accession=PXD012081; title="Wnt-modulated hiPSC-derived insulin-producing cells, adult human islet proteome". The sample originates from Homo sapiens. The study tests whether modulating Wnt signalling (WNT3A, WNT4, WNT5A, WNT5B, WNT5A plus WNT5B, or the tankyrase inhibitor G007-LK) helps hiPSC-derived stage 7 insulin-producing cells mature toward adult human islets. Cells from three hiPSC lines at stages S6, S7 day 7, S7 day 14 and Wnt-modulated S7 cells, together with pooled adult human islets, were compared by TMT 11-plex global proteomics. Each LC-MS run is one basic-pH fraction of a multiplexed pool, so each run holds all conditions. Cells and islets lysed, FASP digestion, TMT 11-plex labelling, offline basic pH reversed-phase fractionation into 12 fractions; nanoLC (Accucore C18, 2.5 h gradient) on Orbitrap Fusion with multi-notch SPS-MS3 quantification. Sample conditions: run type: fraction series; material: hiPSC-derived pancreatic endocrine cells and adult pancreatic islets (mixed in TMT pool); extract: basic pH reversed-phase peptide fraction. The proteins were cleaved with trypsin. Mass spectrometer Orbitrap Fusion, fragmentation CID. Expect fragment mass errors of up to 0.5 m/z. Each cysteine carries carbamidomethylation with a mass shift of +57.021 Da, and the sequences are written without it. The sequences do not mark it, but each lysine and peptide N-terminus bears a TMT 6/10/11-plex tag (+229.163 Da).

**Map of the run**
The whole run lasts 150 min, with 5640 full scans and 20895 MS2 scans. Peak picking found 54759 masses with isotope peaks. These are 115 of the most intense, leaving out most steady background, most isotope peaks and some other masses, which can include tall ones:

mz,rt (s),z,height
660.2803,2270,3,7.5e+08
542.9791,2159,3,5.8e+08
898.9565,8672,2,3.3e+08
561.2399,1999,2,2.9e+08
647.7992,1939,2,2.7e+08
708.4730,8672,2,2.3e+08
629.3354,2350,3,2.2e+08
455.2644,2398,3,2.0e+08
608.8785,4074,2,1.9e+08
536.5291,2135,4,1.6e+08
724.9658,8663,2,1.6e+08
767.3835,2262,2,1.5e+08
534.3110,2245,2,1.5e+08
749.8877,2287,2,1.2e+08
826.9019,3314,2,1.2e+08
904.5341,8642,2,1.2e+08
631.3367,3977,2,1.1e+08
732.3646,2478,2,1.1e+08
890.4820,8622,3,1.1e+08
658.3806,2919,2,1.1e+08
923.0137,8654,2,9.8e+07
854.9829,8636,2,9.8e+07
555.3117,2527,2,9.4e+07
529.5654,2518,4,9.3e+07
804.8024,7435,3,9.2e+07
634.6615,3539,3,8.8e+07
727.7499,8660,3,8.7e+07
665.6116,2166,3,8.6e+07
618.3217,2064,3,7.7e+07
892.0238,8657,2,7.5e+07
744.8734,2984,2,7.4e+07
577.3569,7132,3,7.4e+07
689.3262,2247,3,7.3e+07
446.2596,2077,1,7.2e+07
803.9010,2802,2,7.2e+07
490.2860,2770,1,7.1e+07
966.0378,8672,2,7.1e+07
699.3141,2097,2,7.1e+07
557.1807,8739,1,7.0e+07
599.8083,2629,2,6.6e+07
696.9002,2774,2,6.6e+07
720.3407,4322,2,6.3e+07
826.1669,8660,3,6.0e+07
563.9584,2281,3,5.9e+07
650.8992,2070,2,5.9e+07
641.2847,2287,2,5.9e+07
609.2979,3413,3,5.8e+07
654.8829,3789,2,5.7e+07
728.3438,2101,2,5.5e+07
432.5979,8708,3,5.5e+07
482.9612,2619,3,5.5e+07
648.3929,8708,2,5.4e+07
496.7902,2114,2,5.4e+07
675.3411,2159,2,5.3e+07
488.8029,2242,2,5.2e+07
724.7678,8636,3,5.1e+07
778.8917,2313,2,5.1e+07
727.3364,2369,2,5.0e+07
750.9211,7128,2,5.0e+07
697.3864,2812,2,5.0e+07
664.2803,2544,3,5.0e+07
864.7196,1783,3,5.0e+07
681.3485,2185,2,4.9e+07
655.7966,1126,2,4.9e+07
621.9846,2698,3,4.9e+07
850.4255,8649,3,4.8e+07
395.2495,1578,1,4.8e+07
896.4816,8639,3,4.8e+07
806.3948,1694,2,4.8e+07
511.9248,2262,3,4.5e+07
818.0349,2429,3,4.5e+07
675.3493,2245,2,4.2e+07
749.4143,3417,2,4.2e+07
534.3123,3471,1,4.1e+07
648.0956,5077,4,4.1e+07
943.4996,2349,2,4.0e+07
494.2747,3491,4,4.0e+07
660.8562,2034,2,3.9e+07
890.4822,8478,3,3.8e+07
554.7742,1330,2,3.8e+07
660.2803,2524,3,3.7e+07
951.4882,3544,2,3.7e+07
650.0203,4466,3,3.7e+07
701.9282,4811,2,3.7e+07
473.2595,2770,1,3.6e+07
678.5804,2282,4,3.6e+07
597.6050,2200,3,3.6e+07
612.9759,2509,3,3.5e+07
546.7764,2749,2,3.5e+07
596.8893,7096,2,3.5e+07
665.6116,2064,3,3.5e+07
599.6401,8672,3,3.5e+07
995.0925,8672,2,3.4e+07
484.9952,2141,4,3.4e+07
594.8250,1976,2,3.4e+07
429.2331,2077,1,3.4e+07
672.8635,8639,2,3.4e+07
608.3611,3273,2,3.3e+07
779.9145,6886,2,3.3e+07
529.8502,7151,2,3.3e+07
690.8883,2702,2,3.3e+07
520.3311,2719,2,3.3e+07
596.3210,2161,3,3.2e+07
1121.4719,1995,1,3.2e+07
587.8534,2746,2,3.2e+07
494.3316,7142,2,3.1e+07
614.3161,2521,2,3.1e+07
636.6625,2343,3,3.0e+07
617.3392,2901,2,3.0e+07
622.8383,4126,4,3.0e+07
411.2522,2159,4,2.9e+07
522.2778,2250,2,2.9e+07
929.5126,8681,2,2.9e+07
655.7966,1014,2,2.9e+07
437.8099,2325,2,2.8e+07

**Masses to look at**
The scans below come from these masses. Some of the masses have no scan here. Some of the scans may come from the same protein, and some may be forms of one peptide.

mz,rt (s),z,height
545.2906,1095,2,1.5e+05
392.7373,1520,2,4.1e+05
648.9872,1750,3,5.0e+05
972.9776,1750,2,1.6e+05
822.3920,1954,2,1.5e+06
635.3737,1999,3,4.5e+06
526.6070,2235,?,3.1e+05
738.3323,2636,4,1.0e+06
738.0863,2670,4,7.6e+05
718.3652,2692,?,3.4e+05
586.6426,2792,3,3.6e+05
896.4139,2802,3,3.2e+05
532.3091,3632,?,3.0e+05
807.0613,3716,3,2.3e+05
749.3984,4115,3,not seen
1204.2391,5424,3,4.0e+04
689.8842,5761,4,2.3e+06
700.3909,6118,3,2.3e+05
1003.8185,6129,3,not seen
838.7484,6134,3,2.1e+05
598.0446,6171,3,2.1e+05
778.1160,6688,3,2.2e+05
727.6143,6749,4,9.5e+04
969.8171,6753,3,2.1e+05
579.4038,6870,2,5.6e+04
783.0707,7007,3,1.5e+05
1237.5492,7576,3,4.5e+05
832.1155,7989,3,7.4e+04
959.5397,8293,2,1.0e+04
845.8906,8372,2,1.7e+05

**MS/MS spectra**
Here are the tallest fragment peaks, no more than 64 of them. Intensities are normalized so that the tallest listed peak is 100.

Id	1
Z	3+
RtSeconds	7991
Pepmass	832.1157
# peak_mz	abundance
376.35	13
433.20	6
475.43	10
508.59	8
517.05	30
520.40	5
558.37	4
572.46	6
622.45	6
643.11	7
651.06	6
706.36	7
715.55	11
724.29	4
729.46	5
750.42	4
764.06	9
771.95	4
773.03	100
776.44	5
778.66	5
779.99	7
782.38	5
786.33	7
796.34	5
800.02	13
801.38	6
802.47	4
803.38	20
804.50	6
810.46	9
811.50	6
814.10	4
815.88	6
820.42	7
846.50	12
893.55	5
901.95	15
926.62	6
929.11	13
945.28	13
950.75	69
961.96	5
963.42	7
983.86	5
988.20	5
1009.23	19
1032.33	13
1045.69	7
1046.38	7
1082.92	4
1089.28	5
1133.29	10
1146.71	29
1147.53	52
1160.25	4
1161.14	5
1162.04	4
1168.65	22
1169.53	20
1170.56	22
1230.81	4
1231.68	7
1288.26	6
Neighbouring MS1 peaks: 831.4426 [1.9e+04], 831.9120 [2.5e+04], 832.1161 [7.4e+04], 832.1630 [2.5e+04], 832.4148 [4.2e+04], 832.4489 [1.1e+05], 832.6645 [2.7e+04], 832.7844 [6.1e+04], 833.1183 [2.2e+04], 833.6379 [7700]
Marked peaks:
m/z 376.35: y1 +K
m/z 433.20: y2 +G
m/z 520.40: y3 +S
m/z 803.38: y5 +PW
m/z 950.75: y6 +F
m/z 776.44: y9 2+ +KED
m/z 961.96: y12 2+ +AWN
m/z 572.46: b4
m/z 651.06: b8 2+
m/z 715.55: b9 2+ +E
m/z 773.03: b10 2+ +D
m/z 846.50: b11 2+ +F
m/z 988.20: b13 2+ +PW
m/z 764.06: b10-H2O 2+
m/z 804.50: y5 isotope
Peptide candidates: {"SSPAAWNKEDFPWSGK": 0.99}
Protein: ATP-dependent DNA helicase Q1 (RECQL, P46063)

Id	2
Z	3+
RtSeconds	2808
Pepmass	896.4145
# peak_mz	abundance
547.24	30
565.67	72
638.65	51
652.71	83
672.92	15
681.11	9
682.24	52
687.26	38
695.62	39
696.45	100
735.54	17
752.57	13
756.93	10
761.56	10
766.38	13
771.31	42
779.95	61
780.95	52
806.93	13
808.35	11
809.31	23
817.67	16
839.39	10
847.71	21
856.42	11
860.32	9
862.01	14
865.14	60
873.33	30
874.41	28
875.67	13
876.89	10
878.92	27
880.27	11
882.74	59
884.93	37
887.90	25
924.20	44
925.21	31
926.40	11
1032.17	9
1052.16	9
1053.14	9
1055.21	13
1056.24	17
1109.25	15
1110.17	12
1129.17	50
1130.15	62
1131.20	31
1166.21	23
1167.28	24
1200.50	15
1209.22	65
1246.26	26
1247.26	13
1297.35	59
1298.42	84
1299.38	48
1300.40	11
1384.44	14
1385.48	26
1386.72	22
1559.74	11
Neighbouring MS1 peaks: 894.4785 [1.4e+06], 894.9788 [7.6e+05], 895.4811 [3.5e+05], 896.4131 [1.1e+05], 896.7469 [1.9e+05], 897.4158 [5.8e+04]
Marked peaks:
m/z 806.93: y6
m/z 1032.17: y8 +PQ
m/z 1129.17: y9 +P
m/z 1297.35: y11 +PA
m/z 1384.44: y12 +S
m/z 761.56: y13 2+ +H
m/z 882.74: y17 2+
m/z 924.20: b6
m/z 1052.16: b8 +GA
m/z 1109.25: b9 +G
m/z 1166.21: b10 +G
m/z 652.71: b11 2+ +H
m/z 695.62: b12 2+ +S
m/z 779.95: b14 2+ +PA
m/z 1056.24: b19 2+
m/z 809.31: b5 or y15-H2O 2+
m/z 1200.50: y10 or b21 2+
m/z 925.21: b6 isotope
m/z 1110.17: b9 isotope
Peptide candidates: {"YTGEEDGAGGHSPAPPQTEECLR": 0.99}
Protein: ATP-dependent DNA helicase Q5 (RECQL5, O94762)

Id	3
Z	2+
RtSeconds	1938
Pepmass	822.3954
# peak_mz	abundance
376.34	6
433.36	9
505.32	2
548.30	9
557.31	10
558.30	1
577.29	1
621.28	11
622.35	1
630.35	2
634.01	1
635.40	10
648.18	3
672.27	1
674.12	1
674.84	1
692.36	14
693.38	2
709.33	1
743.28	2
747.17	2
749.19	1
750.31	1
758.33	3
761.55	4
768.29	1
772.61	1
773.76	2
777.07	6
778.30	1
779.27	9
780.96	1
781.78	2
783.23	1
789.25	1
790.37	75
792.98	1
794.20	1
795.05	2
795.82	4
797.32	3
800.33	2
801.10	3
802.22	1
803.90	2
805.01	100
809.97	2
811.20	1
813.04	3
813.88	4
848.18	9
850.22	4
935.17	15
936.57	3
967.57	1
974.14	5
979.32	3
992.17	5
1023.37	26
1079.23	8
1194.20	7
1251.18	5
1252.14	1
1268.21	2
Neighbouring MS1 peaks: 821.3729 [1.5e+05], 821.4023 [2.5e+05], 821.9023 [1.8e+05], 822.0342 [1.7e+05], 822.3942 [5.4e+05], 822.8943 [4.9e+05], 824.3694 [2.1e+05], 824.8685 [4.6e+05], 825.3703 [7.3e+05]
Marked peaks:
m/z 376.34: y1 +K
m/z 797.32: y4 +YEE
m/z 1023.37: y6 +PE
m/z 621.28: b3 +EM[+15.9949]D
m/z 779.27: y4-H2O
m/z 622.35: b3 isotope
Peptide candidates: {"EM[+15.9949]DPEYEEK": 0.60, "PYECAECEK": 0.10}
Different peptides fit this precursor.
Protein: SWI/SNF-related matrix-associated actin-dependent regulator of chromatin subfamily A member 1 (SMARCA1, P28370), if the peptide is right

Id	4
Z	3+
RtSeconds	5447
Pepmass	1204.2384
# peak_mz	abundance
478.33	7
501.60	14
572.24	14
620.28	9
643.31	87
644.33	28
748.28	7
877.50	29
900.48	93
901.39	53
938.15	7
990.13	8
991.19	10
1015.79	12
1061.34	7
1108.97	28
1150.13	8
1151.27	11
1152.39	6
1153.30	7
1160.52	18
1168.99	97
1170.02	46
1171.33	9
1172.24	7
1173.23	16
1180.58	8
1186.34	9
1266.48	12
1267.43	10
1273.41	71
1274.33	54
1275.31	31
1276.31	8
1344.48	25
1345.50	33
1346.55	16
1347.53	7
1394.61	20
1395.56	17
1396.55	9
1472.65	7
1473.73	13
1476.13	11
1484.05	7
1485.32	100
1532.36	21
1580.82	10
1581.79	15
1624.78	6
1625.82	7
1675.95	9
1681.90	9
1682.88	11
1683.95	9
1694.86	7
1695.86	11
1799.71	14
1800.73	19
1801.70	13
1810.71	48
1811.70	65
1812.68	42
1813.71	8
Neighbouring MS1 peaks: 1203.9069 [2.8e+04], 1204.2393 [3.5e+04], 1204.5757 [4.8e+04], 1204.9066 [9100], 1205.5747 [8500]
Marked peaks:
m/z 478.33: y4
m/z 620.28: y6 +AA
m/z 748.28: y7 +Q
m/z 877.50: y8 +E
m/z 990.13: y9 +L
m/z 1061.34: y10 +A
m/z 1273.41: y12 +PD
m/z 1344.48: y13 +A
m/z 1472.65: y14 +Q
m/z 1799.71: y17 +PTE
m/z 900.48: y17 2+
m/z 1015.79: y19 2+ +TE
m/z 1108.97: y21 2+ +GE
m/z 1484.05: y28 2+
m/z 572.24: b4
m/z 643.31: b5 +A
m/z 1266.48: b11
m/z 1394.61: b12 +Q
m/z 1580.82: b14 +GE
m/z 1681.90: b15 +T
m/z 1810.71: b16 +E
m/z 1168.99: b21 2+
m/z 644.33: b5 isotope
m/z 1267.43: b11 isotope
m/z 1274.33: y12 isotope
m/z 1395.56: b12 isotope
m/z 1682.88: b15 isotope
m/z 1811.70: b16 isotope
Peptide candidates: {"AAEAAPPTQEAQGETEPTEQAPDALEQAADTSR as its M+1 isotope": 0.85}
Protein: Cell cycle and apoptosis regulator protein 2 (CCAR2, Q8N163)

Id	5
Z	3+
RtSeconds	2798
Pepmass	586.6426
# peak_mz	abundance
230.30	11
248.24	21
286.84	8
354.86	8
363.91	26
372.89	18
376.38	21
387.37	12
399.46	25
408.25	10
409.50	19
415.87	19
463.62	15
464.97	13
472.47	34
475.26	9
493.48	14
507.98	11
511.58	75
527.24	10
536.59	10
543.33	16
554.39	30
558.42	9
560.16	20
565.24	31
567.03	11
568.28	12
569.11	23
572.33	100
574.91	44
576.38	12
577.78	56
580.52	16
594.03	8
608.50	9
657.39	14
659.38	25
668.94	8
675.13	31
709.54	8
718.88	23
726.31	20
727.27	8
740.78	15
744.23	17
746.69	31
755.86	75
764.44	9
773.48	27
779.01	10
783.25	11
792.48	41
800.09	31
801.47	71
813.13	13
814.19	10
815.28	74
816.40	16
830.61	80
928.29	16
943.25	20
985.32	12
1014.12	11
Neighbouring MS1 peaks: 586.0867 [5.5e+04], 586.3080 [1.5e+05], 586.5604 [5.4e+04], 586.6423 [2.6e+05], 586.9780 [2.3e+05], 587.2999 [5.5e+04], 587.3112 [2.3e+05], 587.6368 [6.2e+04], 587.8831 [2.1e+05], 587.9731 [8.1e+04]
Marked peaks:
m/z 475.26: y3 +YHR
m/z 572.33: y4 +P
m/z 286.84: y4 2+
m/z 659.38: y5 +S
m/z 773.48: y6 +N
m/z 387.37: y6 2+
m/z 830.61: y7 +G
m/z 415.87: y7 2+
m/z 472.47: y8 2+ +L
m/z 507.98: y9 2+ +A
m/z 608.50: y11 2+ +NS
m/z 543.33: b3 +VVD
m/z 657.39: b4 +N
m/z 815.28: b6 +SA
m/z 464.97: b7 2+ +L
m/z 493.48: b8 2+ +G
m/z 594.03: b10 2+ +NS
m/z 792.48: b13 2+ +PYH
m/z 554.39: y4-H2O
m/z 816.40: b6 isotope
Peptide candidates: {"VVDNSALGNSPYHR": 0.99}
Protein: Large ribosomal subunit protein uL14m (MRPL14, Q6P1L8)

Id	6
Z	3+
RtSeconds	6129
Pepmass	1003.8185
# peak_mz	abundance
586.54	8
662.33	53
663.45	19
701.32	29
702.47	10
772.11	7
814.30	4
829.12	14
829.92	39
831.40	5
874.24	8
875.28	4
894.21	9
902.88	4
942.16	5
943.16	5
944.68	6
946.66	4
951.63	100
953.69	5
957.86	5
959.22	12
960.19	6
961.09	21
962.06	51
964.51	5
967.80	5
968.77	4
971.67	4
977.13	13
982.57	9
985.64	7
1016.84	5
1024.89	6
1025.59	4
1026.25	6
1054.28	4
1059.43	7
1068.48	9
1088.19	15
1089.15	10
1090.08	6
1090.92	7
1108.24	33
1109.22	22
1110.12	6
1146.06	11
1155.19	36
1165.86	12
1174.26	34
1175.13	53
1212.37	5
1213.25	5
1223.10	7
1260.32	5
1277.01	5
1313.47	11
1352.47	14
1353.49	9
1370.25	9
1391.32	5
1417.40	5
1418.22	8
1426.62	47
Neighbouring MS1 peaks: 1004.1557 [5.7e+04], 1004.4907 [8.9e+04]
Marked peaks: -
Peptide candidates: not identified

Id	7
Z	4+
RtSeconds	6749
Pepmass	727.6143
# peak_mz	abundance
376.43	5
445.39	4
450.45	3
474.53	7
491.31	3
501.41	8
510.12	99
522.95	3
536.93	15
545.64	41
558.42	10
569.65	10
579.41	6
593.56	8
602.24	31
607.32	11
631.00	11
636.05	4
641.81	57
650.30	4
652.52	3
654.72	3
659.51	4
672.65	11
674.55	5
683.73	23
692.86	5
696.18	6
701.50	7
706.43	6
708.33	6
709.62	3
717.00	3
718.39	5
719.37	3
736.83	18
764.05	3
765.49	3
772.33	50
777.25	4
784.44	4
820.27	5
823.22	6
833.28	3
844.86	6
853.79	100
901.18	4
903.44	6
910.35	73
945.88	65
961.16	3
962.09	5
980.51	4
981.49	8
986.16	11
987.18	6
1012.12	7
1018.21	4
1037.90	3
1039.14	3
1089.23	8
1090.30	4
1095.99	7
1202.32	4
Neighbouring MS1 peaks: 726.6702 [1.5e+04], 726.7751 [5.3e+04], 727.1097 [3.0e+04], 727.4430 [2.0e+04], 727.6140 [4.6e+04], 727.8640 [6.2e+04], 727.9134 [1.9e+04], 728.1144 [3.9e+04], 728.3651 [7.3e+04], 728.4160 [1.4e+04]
Marked peaks:
m/z 823.22: y6
m/z 986.16: y7 +Y
m/z 672.65: y8 2+ +K
m/z 772.33: y10 2+ +AQ
m/z 853.79: y11 2+ +Y
m/z 910.35: y12 2+ +L
m/z 945.88: y13 2+ +A
m/z 981.49: y14 2+ +A
m/z 1037.90: y15 2+ +N
m/z 833.28: b5
m/z 1018.21: b7 +NA
m/z 1089.23: b8 +A
m/z 1202.32: b9 +L
m/z 683.73: b10 2+ +Y
m/z 987.18: y7 isotope
m/z 1090.30: b8 isotope
Peptide candidates: {"SQICDNAALYAQKYDEEFQR": 0.99}
Protein: Exportin-2 (CSE1L, P55060)

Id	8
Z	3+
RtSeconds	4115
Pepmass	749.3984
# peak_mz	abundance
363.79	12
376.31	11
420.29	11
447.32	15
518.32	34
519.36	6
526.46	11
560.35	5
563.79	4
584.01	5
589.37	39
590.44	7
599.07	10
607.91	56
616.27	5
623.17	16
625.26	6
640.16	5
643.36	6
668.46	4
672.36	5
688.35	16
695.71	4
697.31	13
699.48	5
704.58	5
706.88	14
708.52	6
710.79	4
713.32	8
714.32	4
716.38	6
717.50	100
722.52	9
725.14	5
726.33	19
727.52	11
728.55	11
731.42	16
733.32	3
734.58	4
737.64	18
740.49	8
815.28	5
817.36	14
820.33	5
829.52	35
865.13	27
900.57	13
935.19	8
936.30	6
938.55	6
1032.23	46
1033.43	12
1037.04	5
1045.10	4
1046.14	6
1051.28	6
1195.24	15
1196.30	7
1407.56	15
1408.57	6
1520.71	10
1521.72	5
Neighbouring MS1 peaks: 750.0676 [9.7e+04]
Marked peaks:
m/z 376.31: y1 +K
m/z 447.32: y2 +A
m/z 518.32: y3 +A
m/z 589.37: y4 +A
m/z 726.33: y5 +H
m/z 363.79: y5 2+
m/z 420.29: y6 2+ +I
m/z 526.46: y8 2+ +PD
m/z 607.91: y9 2+ +Y
m/z 672.36: b4
m/z 1032.23: b8
m/z 1407.56: b11 +YPD
m/z 704.58: b11 2+
m/z 1520.71: b12 +I
m/z 829.52: b13 2+ +H
m/z 865.13: b14 2+ +A
m/z 900.57: b15 2+ +A
m/z 599.07: y9-H2O 2+
m/z 706.88: y11-H2O 2+
m/z 820.33: b13-H2O 2+
m/z 731.42: a5
m/z 519.36: y3 isotope
m/z 590.44: y4 isotope
m/z 727.52: y5 isotope
m/z 1033.43: b8 isotope
m/z 1408.57: b11 isotope
m/z 1521.72: b12 isotope
Peptide candidates: {"IQNSSGTDYPDIHAAAK": 0.99}
Protein: Kinetochore-associated protein 1 (KNTC1, P50748)

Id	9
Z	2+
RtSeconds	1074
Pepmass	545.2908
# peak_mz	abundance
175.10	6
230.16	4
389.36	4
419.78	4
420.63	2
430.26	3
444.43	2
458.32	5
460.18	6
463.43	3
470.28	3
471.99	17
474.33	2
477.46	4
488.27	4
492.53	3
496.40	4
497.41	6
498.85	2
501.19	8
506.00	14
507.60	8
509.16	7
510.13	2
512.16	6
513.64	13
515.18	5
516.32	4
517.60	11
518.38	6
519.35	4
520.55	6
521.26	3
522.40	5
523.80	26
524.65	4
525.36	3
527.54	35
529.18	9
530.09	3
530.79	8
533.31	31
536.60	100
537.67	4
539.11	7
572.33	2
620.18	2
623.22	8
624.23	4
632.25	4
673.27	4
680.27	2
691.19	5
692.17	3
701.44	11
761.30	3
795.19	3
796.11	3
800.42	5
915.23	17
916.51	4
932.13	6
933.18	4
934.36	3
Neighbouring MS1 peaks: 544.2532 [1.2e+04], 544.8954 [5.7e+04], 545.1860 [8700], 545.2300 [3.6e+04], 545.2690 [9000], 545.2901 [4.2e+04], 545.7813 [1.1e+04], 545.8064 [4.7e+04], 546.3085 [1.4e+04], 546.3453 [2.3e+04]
Marked peaks:
m/z 175.10: y1 +R
m/z 389.36: y3 +VD
m/z 632.25: y5 +NE
m/z 761.30: y6 +E
m/z 458.32: b2 +VE
m/z 572.33: b3 +N
m/z 701.44: b4 +E
m/z 800.42: b5 +V
m/z 915.23: b6 +D
m/z 501.19: y4-NH3
m/z 430.26: a2
m/z 536.60: precursor-H2O 2+
Peptide candidates: {"VENEVDR": 0.99}
Protein: Tetraspanin-3 (TSPAN3, O60637)

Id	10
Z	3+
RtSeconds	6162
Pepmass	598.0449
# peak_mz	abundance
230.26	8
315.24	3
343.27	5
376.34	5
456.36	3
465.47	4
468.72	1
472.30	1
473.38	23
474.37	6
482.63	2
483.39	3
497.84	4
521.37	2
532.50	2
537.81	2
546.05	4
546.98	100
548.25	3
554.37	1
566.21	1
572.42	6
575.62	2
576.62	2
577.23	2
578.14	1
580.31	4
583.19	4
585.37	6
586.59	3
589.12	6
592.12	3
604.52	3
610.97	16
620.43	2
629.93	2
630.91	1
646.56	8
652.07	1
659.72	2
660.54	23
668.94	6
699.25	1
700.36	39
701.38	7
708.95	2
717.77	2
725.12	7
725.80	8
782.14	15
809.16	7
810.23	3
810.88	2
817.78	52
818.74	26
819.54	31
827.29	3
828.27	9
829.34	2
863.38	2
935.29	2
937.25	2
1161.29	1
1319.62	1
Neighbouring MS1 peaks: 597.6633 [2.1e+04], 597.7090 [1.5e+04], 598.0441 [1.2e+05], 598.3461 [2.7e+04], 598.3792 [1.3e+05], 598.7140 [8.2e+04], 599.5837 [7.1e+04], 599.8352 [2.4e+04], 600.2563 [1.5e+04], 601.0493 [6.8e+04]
Marked peaks:
m/z 376.34: y1 +K
m/z 473.38: y2 +P
m/z 572.42: y3 +V
m/z 465.47: y4 2+ +K
m/z 546.98: y5 2+ +Y
m/z 604.52: y6 2+ +D
m/z 668.94: y7 2+ +E
m/z 343.27: b1 +L
m/z 585.37: b3 +LE
m/z 700.36: b4 +D
m/z 863.38: b5 +Y
m/z 610.97: b6 2+ +K
m/z 660.54: b7 2+ +V
m/z 315.24: a1
m/z 592.12: precursor-H2O 3+
m/z 474.37: y2 isotope
m/z 701.38: b4 isotope
Peptide candidates: {"LLEDYKVPK": 0.99}
Protein: Bifunctional arginine demethylase and lysyl-hydroxylase JMJD6 (JMJD6, Q6NYC1)

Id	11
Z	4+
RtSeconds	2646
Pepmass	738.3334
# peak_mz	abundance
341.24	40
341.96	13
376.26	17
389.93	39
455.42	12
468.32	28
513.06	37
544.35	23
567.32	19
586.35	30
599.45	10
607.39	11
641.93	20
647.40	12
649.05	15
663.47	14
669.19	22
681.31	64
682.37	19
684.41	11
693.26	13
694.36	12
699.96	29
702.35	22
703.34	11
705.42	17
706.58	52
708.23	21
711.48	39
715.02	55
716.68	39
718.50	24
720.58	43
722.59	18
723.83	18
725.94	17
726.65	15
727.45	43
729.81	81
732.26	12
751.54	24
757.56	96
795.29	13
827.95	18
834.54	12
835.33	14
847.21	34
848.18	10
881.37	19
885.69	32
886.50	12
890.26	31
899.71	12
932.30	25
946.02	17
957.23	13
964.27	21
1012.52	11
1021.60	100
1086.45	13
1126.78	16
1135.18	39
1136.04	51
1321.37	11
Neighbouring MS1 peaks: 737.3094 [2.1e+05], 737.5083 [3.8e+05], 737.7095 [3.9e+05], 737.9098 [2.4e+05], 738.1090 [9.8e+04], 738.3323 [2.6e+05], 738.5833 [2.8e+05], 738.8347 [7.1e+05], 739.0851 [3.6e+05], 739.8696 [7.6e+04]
Marked peaks:
m/z 732.26: y6
m/z 847.21: y7 +N[+0.9840]
m/z 599.45: y10 2+ +NHV
m/z 649.05: y11 2+ +V
m/z 835.33: y14 2+ +ENE
m/z 899.71: y15 2+ +E
m/z 964.27: y16 2+ +E
m/z 1021.60: y17 2+ +D
m/z 1135.18: y19 2+ +PM
m/z 757.56: y19 3+
m/z 468.32: b2 +TH
m/z 567.32: b3 +V
m/z 681.31: b4 +N
m/z 341.24: b4 2+
m/z 389.93: b5 2+ +P
m/z 455.42: b6 2+ +M
m/z 513.06: b7 2+ +D
m/z 641.93: b9 2+ +EE
m/z 706.58: b10 2+ +E
m/z 827.95: b12 2+ +NE
m/z 669.19: b15 3+ +VNH
m/z 1012.52: y17-H2O 2+
m/z 682.37: b4 isotope
m/z 848.18: y7 isotope
Peptide candidates: {"THVNPMDEEENEVNHVN[+0.9840]GEQENR": 0.90}
Protein: WD repeat-containing protein 48 (WDR48, Q8TAF3)

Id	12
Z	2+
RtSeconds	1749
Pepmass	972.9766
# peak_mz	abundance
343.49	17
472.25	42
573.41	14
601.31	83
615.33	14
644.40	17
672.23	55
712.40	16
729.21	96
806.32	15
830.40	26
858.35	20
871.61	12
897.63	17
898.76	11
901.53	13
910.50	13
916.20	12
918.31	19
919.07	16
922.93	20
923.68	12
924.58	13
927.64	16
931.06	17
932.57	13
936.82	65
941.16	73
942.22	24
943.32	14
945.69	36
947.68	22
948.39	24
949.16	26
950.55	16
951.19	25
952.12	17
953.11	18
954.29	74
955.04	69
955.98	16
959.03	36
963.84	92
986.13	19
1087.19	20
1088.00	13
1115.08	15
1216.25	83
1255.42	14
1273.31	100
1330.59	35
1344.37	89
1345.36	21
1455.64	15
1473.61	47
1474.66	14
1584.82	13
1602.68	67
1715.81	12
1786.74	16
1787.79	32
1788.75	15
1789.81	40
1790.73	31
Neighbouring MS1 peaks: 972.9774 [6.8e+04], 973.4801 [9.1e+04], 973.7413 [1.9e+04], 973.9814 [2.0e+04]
Marked peaks:
m/z 615.33: y6
m/z 858.35: y9 +EGG
m/z 986.13: y10 +Q
m/z 1216.25: y12 +TE
m/z 1273.31: y13 +G
m/z 1344.37: y14 +A
m/z 1473.61: y15 +E
m/z 1602.68: y16 +E
m/z 472.25: b2 +IE
m/z 601.31: b3 +E
m/z 830.40: b6 +AGT
m/z 1087.19: b8 +EQ
m/z 1330.59: b11 +EGG
m/z 672.23: y7 or b4
m/z 729.21: y8 or b5
m/z 1255.42: b10-H2O or y13-H2O
m/z 963.84: precursor-H2O 2+
m/z 1088.00: b8 isotope
m/z 1345.36: y14 isotope
m/z 1474.66: y15 isotope
Peptide candidates: {"IEEAGTEQEGGPQGGTR": 0.99}
Protein: KN motif and ankyrin repeat domain-containing protein 4 (KANK4, Q5T7N3)

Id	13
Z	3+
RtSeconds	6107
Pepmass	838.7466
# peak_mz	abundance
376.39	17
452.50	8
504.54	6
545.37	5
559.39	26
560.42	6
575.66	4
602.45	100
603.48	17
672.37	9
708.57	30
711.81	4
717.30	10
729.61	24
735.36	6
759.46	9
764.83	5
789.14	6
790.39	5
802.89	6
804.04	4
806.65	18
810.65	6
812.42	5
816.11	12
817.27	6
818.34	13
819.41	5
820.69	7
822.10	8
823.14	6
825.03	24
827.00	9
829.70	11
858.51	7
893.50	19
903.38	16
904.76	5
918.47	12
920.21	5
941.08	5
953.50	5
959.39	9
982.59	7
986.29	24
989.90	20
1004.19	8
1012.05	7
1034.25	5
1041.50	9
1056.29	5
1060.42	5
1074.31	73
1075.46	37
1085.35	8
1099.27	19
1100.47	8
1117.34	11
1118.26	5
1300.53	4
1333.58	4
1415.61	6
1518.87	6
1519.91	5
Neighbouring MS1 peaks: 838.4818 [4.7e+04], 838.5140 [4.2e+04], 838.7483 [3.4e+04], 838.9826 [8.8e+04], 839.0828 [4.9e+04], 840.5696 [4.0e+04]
Marked peaks:
m/z 376.39: y1 +K
m/z 735.36: y4 +CAQ
m/z 903.38: y6 +PA
m/z 452.50: y6 2+
m/z 545.37: y7 2+ +W
m/z 1415.61: y11
m/z 708.57: y11 2+
m/z 764.83: y12 2+ +L
m/z 893.50: y14 2+ +PC
m/z 729.61: b6
m/z 717.30: y4-H2O
m/z 1041.50: y17-H2O 2+
m/z 806.65: b14 2+ or y5
m/z 986.29: y16 2+ or b8
Peptide candidates: {"GGAEGQPCLPGGDWPACAQK": 0.99}
Protein: Integrator complex assembly factor BRAT1 (BRAT1, Q6PJG6)

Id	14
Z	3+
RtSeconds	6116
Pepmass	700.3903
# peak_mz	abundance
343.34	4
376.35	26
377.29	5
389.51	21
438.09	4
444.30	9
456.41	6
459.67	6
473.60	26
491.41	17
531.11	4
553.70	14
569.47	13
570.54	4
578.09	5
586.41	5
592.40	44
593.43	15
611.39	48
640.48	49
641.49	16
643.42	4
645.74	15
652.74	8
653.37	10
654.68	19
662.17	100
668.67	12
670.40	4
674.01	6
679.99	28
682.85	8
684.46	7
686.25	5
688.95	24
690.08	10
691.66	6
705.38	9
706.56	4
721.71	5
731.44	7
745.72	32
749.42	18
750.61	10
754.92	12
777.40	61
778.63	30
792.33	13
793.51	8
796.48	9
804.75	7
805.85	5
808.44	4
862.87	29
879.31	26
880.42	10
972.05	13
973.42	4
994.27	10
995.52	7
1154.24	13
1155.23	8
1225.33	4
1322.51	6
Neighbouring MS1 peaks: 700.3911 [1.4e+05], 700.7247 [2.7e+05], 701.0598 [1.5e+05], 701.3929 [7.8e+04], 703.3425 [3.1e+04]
Marked peaks:
m/z 376.35: y1 +K
m/z 491.41: y2 +D
m/z 592.40: y3 +T
m/z 705.38: y4 +L
m/z 792.33: y5 +S
m/z 578.09: y8 2+ +CDS
m/z 1322.51: y10 +PA
m/z 662.17: y10 2+
m/z 586.41: y14 3+
m/z 343.34: b1 +L
m/z 456.41: b2 +L
m/z 569.47: b3 +L
m/z 640.48: b4 +A
m/z 777.40: b5 +H
m/z 389.51: b5 2+
m/z 473.60: b7 2+ +PA
m/z 553.70: b8 2+ +C
m/z 654.68: b10 2+ +DS
m/z 862.87: b14 2+
m/z 688.95: b11-H2O 2+
m/z 745.72: b12-H2O 2+
m/z 879.31: y14 2+ or y6
m/z 377.29: y1 isotope
m/z 570.54: b3 isotope
m/z 593.43: y3 isotope
m/z 641.49: b4 isotope
m/z 706.56: y4 isotope
m/z 793.51: y5 isotope
Peptide candidates: {"LLLAHPACDSSLTDK": 0.99}
Protein: KN motif and ankyrin repeat domain-containing protein 4 (KANK4, Q5T7N3)

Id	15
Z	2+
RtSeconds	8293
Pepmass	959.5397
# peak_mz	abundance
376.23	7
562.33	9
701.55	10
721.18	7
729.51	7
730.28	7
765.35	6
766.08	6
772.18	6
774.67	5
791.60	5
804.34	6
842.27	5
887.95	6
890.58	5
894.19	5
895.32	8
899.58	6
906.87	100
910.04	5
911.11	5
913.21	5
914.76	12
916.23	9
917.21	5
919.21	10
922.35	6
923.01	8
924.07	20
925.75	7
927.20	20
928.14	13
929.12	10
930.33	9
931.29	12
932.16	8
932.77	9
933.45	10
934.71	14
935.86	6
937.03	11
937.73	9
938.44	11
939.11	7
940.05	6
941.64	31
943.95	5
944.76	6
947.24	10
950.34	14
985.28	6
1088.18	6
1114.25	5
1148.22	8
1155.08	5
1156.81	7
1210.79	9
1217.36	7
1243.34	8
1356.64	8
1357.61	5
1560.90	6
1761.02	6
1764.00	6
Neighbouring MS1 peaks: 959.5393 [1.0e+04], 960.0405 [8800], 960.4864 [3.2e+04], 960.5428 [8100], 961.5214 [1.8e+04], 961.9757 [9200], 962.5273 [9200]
Marked peaks:
m/z 376.23: y1 +K
m/z 562.33: y2 +W
m/z 804.34: y4 +EI
m/z 933.45: y5 +E
m/z 1560.90: y11
m/z 701.55: b4
m/z 1356.64: b10
m/z 950.34: precursor-H2O 2+
m/z 1357.61: b10 isotope
Peptide candidates: {"QLTEANVEEIWK": 0.90}
Protein: DEP domain-containing protein 1B (DEPDC1B, Q8WUY9)

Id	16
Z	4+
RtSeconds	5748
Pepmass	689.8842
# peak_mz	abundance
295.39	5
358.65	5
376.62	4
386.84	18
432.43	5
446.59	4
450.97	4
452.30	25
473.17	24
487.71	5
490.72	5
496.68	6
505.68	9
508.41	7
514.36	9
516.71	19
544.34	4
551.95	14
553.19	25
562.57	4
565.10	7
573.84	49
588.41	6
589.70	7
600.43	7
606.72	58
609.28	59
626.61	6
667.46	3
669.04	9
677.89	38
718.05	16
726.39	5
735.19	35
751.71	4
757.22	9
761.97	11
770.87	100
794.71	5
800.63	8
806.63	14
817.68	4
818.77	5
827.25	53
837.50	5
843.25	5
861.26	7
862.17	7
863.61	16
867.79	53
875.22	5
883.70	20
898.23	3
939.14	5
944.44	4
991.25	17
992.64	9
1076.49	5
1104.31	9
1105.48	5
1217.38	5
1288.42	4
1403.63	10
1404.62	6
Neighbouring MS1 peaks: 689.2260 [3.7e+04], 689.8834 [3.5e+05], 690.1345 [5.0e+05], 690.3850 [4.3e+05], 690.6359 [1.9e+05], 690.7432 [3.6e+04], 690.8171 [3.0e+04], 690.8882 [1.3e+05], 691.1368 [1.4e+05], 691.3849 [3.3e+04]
Marked peaks:
m/z 944.44: y4
m/z 473.17: y4 2+
m/z 516.71: y5 2+ +S
m/z 573.84: y6 2+ +N
m/z 677.89: y8 2+ +HA
m/z 735.19: y9 2+ +D
m/z 827.25: y11 2+ +LA
m/z 551.95: y11 3+
m/z 883.70: y12 2+ +L
m/z 718.05: y15 3+ +PCQ
m/z 991.25: b6
m/z 1104.31: b7 +L
m/z 1217.38: b8 +L
m/z 1288.42: b9 +A
m/z 1403.63: b10 +D
m/z 806.63: b12 2+ +HA
m/z 863.61: b13 2+ +N
m/z 609.28: b8 2+ or y7 2+
m/z 761.97: b11-H2O 2+ or y10-NH3 2+
m/z 770.87: b11 2+ or y10 2+
m/z 1105.48: b7 isotope
m/z 1404.62: b10 isotope
Peptide candidates: {"QFTPCQLLADHANSPNKK": 0.99}
Protein: Trifunctional enzyme subunit alpha, mitochondrial (HADHA, P40939)

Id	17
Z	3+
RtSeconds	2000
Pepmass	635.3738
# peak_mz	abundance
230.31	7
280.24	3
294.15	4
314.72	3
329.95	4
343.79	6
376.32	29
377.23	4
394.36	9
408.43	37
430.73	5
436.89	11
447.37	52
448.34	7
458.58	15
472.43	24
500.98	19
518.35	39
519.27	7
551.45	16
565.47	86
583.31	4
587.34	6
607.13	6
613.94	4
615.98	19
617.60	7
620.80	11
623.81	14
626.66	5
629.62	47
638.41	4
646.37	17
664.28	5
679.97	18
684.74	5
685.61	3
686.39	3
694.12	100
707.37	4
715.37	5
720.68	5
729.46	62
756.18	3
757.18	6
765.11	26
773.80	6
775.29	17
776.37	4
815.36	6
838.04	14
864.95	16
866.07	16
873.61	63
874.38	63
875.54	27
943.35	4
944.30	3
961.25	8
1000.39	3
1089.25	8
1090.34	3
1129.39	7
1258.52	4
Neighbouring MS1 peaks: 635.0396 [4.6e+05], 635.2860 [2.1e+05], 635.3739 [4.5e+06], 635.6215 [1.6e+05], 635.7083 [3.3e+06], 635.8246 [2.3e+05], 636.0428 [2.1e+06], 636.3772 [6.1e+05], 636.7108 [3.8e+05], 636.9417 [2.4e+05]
Marked peaks:
m/z 376.32: y1 +K
m/z 447.37: y2 +A
m/z 518.35: y3 +A
m/z 646.37: y4 +Q
m/z 775.29: y5 +E
m/z 587.34: b1 +K
m/z 686.39: b2 +V
m/z 343.79: b2 2+
m/z 815.36: b3 +E
m/z 408.43: b3 2+
m/z 436.89: b4 2+ +G
m/z 500.98: b6 2+ +AG
m/z 565.47: b7 2+ +E
m/z 1258.52: b8 +E
m/z 694.12: b9 2+ +Q
m/z 729.46: b10 2+ +A
m/z 765.11: b11 2+ +A
m/z 620.80: b8-H2O 2+
m/z 472.43: b5 2+ or y7-H2O 2+
m/z 629.62: precursor-H2O 3+
m/z 377.23: y1 isotope
m/z 448.34: y2 isotope
m/z 519.27: y3 isotope
m/z 776.37: y5 isotope
Peptide candidates: {"KVEGAGEEQAAK": 0.99}
Protein: Neurofilament light polypeptide (NEFL, P07196)

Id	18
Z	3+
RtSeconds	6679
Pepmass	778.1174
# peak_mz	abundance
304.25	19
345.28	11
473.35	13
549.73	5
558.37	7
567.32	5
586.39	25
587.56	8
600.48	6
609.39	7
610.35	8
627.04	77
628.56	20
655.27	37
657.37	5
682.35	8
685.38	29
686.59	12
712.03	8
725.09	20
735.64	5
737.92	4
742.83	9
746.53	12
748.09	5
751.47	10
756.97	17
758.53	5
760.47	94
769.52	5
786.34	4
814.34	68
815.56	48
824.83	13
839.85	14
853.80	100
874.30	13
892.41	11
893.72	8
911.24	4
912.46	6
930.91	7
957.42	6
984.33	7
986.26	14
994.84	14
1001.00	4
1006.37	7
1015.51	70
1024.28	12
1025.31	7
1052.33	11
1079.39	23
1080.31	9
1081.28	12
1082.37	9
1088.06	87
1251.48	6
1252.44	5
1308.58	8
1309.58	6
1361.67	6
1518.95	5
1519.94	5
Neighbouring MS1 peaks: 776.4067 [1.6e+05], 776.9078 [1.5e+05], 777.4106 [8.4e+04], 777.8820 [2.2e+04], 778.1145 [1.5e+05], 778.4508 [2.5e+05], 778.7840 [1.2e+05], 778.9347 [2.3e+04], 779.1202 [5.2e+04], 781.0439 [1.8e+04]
Marked peaks:
m/z 304.25: y2 +ER
m/z 984.33: y6
m/z 1251.48: y9 +PGL
m/z 1308.58: y10 +G
m/z 655.27: y10 2+
m/z 1518.95: y12 +PL
m/z 824.83: y13 2+ +E
m/z 874.30: y14 2+ +V
m/z 994.84: y16 2+ +QL
m/z 345.28: b1 +D
m/z 473.35: b2 +Q
m/z 586.39: b3 +L
m/z 685.38: b4 +V
m/z 814.34: b5 +E
m/z 1024.28: b7 +PL
m/z 853.80: b12 2+
m/z 1015.51: b15 2+ +PPE
m/z 558.37: a3
m/z 786.34: a5
m/z 1079.39: b16 2+ or y7-H2O
m/z 587.56: b3 isotope
m/z 1025.31: b7 isotope
m/z 1252.44: y9 isotope
m/z 1309.58: y10 isotope
m/z 1519.94: y12 isotope
Peptide candidates: {"DQLVEPLGPGLKPPEER": 0.99}
Protein: Trifunctional enzyme subunit alpha, mitochondrial (HADHA, P40939)

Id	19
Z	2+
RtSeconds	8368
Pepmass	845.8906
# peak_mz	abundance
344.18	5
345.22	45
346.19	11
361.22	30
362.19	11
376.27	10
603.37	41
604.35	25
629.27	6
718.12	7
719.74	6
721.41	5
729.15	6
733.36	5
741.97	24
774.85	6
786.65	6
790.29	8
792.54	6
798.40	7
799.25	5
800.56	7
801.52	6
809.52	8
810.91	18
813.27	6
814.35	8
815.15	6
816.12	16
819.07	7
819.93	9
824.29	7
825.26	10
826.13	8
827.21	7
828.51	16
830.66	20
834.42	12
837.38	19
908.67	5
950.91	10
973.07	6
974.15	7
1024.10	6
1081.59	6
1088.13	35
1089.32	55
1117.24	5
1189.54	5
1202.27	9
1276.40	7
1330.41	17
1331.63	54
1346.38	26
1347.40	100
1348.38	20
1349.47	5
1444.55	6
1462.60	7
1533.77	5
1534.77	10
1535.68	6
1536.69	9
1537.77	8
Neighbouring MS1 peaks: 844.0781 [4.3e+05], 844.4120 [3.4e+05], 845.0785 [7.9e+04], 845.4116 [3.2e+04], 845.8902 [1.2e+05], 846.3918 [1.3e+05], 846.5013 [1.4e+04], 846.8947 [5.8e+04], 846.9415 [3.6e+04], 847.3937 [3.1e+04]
Marked peaks:
m/z 361.22: y2 +WR
m/z 603.37: y4 +IE
m/z 718.12: y5 +D
m/z 1346.38: y10
m/z 345.22: b1 +N[+0.9840]
m/z 1088.13: b7
m/z 1330.41: b9 +IE
m/z 344.18: y2-NH3
Peptide candidates: {"N[+0.9840]ASCYFDIEWR": 0.90}
Protein: Fascin (FSCN1, Q16658)

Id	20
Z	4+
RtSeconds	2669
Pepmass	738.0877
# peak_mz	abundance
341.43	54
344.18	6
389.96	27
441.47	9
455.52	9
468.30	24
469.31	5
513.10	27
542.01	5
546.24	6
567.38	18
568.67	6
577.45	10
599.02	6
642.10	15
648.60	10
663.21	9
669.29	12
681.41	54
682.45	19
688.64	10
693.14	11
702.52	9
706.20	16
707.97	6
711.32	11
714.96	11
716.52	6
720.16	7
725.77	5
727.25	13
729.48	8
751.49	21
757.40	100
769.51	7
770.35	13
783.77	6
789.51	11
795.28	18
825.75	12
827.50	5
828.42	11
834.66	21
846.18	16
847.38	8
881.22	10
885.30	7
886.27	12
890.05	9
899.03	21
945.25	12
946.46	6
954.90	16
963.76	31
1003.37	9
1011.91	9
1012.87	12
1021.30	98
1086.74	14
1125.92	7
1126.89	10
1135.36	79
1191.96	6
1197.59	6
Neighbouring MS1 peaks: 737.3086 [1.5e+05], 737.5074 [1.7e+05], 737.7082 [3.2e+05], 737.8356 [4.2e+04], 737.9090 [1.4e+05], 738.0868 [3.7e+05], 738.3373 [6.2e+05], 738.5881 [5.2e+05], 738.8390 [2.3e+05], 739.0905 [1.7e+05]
Compared with scan 11, this peptide measures about 0.98 Da lighter. Shared peaks include scan 11's b7 2+, b9 2+, b15 3+, y10 2+, y11 2+, y17 2+, y19 2+ and y19 3+.
Marked peaks:
m/z 546.24: y4
m/z 846.18: y7 +NGE
m/z 945.25: y8 +V
m/z 542.01: y9 2+ +H
m/z 599.02: y10 2+ +N
m/z 648.60: y11 2+ +V
m/z 770.35: y13 2+ +NE
m/z 834.66: y14 2+ +E
m/z 899.03: y15 2+ +E
m/z 963.76: y16 2+ +E
m/z 1021.30: y17 2+ +D
m/z 1086.74: y18 2+ +M
m/z 1135.36: y19 2+ +P
m/z 757.40: y19 3+
m/z 1191.96: y20 2+ +N
m/z 795.28: y20 3+
m/z 468.30: b2 +TH
m/z 567.38: b3 +V
m/z 681.41: b4 +N
m/z 341.43: b4 2+
m/z 389.96: b5 2+ +P
m/z 455.52: b6 2+ +M
m/z 513.10: b7 2+ +D
m/z 577.45: b8 2+ +E
m/z 642.10: b9 2+ +E
m/z 1003.37: b15 2+
m/z 669.29: b15 3+
m/z 1125.92: y19-H2O 2+
m/z 469.31: b2 isotope
m/z 682.45: b4 isotope
m/z 847.38: y7 isotope
Peptide candidates: {"THVNPMDEEENEVNHVNGEQENR": 0.99}
Protein: WD repeat-containing protein 48 (WDR48, Q8TAF3)

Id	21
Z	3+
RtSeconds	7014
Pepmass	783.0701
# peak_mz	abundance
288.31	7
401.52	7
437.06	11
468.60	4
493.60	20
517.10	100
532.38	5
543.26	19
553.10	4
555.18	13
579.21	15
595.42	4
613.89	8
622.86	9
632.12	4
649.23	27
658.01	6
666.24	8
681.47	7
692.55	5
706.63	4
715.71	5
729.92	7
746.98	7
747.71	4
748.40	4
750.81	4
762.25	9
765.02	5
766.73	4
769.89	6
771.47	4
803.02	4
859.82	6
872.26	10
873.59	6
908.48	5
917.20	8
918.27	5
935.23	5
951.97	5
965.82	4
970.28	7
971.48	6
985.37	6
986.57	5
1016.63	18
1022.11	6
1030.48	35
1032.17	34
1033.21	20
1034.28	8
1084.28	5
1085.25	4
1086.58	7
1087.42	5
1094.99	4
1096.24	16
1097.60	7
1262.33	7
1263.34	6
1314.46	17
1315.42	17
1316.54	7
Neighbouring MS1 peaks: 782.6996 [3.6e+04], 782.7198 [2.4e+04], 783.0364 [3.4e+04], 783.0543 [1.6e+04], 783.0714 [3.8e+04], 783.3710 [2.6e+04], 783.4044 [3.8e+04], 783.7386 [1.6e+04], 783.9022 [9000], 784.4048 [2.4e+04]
Marked peaks:
m/z 288.31: y2 +IR
m/z 908.48: y15 2+
m/z 951.97: y16 2+ +S
m/z 532.38: b3 +NTS
m/z 748.40: b5 +SE
m/z 1030.48: b16 2+
Peptide candidates: {"NTSSEQEEVVEALREEIR": 0.65}
Protein: Mitogen-activated protein kinase kinase kinase 1 (MAP3K1, Q13233), if the peptide is right

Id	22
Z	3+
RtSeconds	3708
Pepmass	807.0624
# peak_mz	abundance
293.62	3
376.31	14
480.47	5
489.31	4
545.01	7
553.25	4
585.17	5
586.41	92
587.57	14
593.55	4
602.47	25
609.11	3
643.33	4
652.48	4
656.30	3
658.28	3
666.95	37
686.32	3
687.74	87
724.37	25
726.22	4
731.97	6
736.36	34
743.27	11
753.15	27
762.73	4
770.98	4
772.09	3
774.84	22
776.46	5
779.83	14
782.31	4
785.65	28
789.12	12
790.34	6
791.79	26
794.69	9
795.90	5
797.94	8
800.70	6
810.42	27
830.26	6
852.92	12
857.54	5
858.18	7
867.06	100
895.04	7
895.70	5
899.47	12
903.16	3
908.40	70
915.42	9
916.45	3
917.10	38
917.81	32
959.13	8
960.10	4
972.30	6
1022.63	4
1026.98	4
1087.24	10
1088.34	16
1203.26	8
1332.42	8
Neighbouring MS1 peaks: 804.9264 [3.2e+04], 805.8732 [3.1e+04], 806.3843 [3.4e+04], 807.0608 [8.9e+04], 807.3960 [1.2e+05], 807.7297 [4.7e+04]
Marked peaks:
m/z 376.31: y1 +K
m/z 489.31: y2 +I
m/z 586.41: y3 +P
m/z 293.62: y3 2+
m/z 687.74: y4 +T
m/z 915.42: y6 +DI
m/z 609.11: y9 2+ +EN[+0.9840]G
m/z 553.25: b3 +DHA
m/z 830.26: b5 +NY
m/z 1088.34: b7 +EE
m/z 1203.26: b8 +D
m/z 602.47: b8 2+
m/z 1332.42: b9 +E
m/z 666.95: b9 2+
m/z 724.37: b10 2+ +N[+0.9840]
m/z 753.15: b11 2+ +G
m/z 810.42: b12 2+ +D
m/z 867.06: b13 2+ +I
m/z 917.10: b14 2+ +T
m/z 1022.63: b16 2+ +PI
m/z 908.40: b14-H2O 2+
m/z 587.57: y3 isotope
m/z 916.45: y6 isotope
Peptide candidates: {"DHANYEEDEN[+0.9840]GDITPIK": 0.98}
Protein: M-phase phosphoprotein 6 (MPHOSPH6, Q99547)

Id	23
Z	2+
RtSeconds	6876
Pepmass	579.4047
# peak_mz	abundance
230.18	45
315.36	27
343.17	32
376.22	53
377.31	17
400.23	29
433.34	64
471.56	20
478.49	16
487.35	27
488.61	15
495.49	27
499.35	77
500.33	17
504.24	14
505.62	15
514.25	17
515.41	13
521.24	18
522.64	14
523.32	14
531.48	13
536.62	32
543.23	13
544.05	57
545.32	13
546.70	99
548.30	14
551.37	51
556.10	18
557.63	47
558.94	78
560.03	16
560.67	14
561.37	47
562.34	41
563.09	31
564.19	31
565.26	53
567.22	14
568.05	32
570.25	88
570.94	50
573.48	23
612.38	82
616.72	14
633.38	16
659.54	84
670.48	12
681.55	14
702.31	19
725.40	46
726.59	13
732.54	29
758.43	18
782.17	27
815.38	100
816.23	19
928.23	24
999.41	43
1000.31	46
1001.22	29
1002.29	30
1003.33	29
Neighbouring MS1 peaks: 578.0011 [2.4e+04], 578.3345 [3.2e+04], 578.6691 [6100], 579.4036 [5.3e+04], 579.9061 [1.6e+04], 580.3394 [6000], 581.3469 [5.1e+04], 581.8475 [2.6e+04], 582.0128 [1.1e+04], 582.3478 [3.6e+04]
Marked peaks:
m/z 376.22: y1 +K
m/z 433.34: y2 +G
m/z 659.54: y4 +LI
m/z 758.43: y5 +V
m/z 815.38: y6 +G
m/z 343.17: b1 +I
m/z 400.23: b2 +G
m/z 499.35: b3 +V
m/z 612.38: b4 +L
m/z 725.40: b5 +I
m/z 315.36: a1
m/z 570.25: precursor-H2O 2+
m/z 377.31: y1 isotope
m/z 500.33: b3 isotope
m/z 726.59: b5 isotope
m/z 816.23: y6 isotope
Peptide candidates: {"IGVLIGK": 0.99}
Protein: Phosphatidylinositol 4,5-bisphosphate 3-kinase catalytic subunit beta isoform (PIK3CB, P42338)

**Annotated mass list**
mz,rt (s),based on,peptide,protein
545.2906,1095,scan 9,VENEVDR,TSPAN3
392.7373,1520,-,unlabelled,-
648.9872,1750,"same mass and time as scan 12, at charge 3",IEEAGTEQEGGPQGGTR,KANK4
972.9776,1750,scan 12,IEEAGTEQEGGPQGGTR,KANK4
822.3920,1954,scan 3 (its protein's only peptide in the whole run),EM[+15.9949]DPEYEEK (uncertain),"SMARCA1, if the peptide is right (rests on one peptide)"
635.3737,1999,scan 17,KVEGAGEEQAAK,NEFL
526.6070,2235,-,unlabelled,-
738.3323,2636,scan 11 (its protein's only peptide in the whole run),THVNPMDEEENEVNHVN[+0.9840]GEQENR,WDR48 (rests on one peptide)
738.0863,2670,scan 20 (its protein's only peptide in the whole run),THVNPMDEEENEVNHVNGEQENR,WDR48 (rests on one peptide)
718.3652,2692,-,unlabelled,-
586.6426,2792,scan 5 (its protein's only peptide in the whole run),VVDNSALGNSPYHR,MRPL14 (rests on one peptide)
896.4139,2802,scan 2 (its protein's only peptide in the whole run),YTGEEDGAGGHSPAPPQTEECLR,RECQL5 (rests on one peptide)
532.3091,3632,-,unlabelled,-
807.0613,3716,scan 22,DHANYEEDEN[+0.9840]GDITPIK,MPHOSPH6
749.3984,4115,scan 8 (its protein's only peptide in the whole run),IQNSSGTDYPDIHAAAK,KNTC1 (rests on one peptide)
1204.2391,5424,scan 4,AAEAAPPTQEAQGETEPTEQAPDALEQAADTSR as its M+1 isotope,CCAR2
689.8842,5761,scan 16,QFTPCQLLADHANSPNKK,HADHA
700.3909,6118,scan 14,LLLAHPACDSSLTDK,KANK4
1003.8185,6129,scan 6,unlabelled,-
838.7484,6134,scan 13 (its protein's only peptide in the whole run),GGAEGQPCLPGGDWPACAQK,BRAT1 (rests on one peptide)
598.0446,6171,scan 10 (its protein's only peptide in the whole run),LLEDYKVPK,JMJD6 (rests on one peptide)
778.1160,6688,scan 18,DQLVEPLGPGLKPPEER,HADHA
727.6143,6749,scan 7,SQICDNAALYAQKYDEEFQR,CSE1L
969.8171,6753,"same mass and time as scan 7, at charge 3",SQICDNAALYAQKYDEEFQR,CSE1L
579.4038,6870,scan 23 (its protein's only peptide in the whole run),IGVLIGK,PIK3CB (rests on one peptide)
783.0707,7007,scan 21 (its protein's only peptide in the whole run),NTSSEQEEVVEALREEIR (uncertain),"MAP3K1, if the peptide is right (rests on one peptide)"
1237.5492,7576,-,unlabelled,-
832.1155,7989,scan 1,SSPAAWNKEDFPWSGK,RECQL
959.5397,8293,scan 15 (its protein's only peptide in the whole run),QLTEANVEEIWK,DEPDC1B (rests on one peptide)
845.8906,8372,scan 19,N[+0.9840]ASCYFDIEWR,FSCN1

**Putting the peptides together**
- Scans 12 and 14: 2 peptides of KN motif and ankyrin repeat domain-containing protein 4 (KANK4, Q5T7N3). These scans cover residues 501-517 and 947-961 of its 995 residues.
- Scans 16 and 18: 2 peptides of Trifunctional enzyme subunit alpha, mitochondrial (HADHA, P40939). These scans cover residues 219-235 and 743-760 of its 763 residues.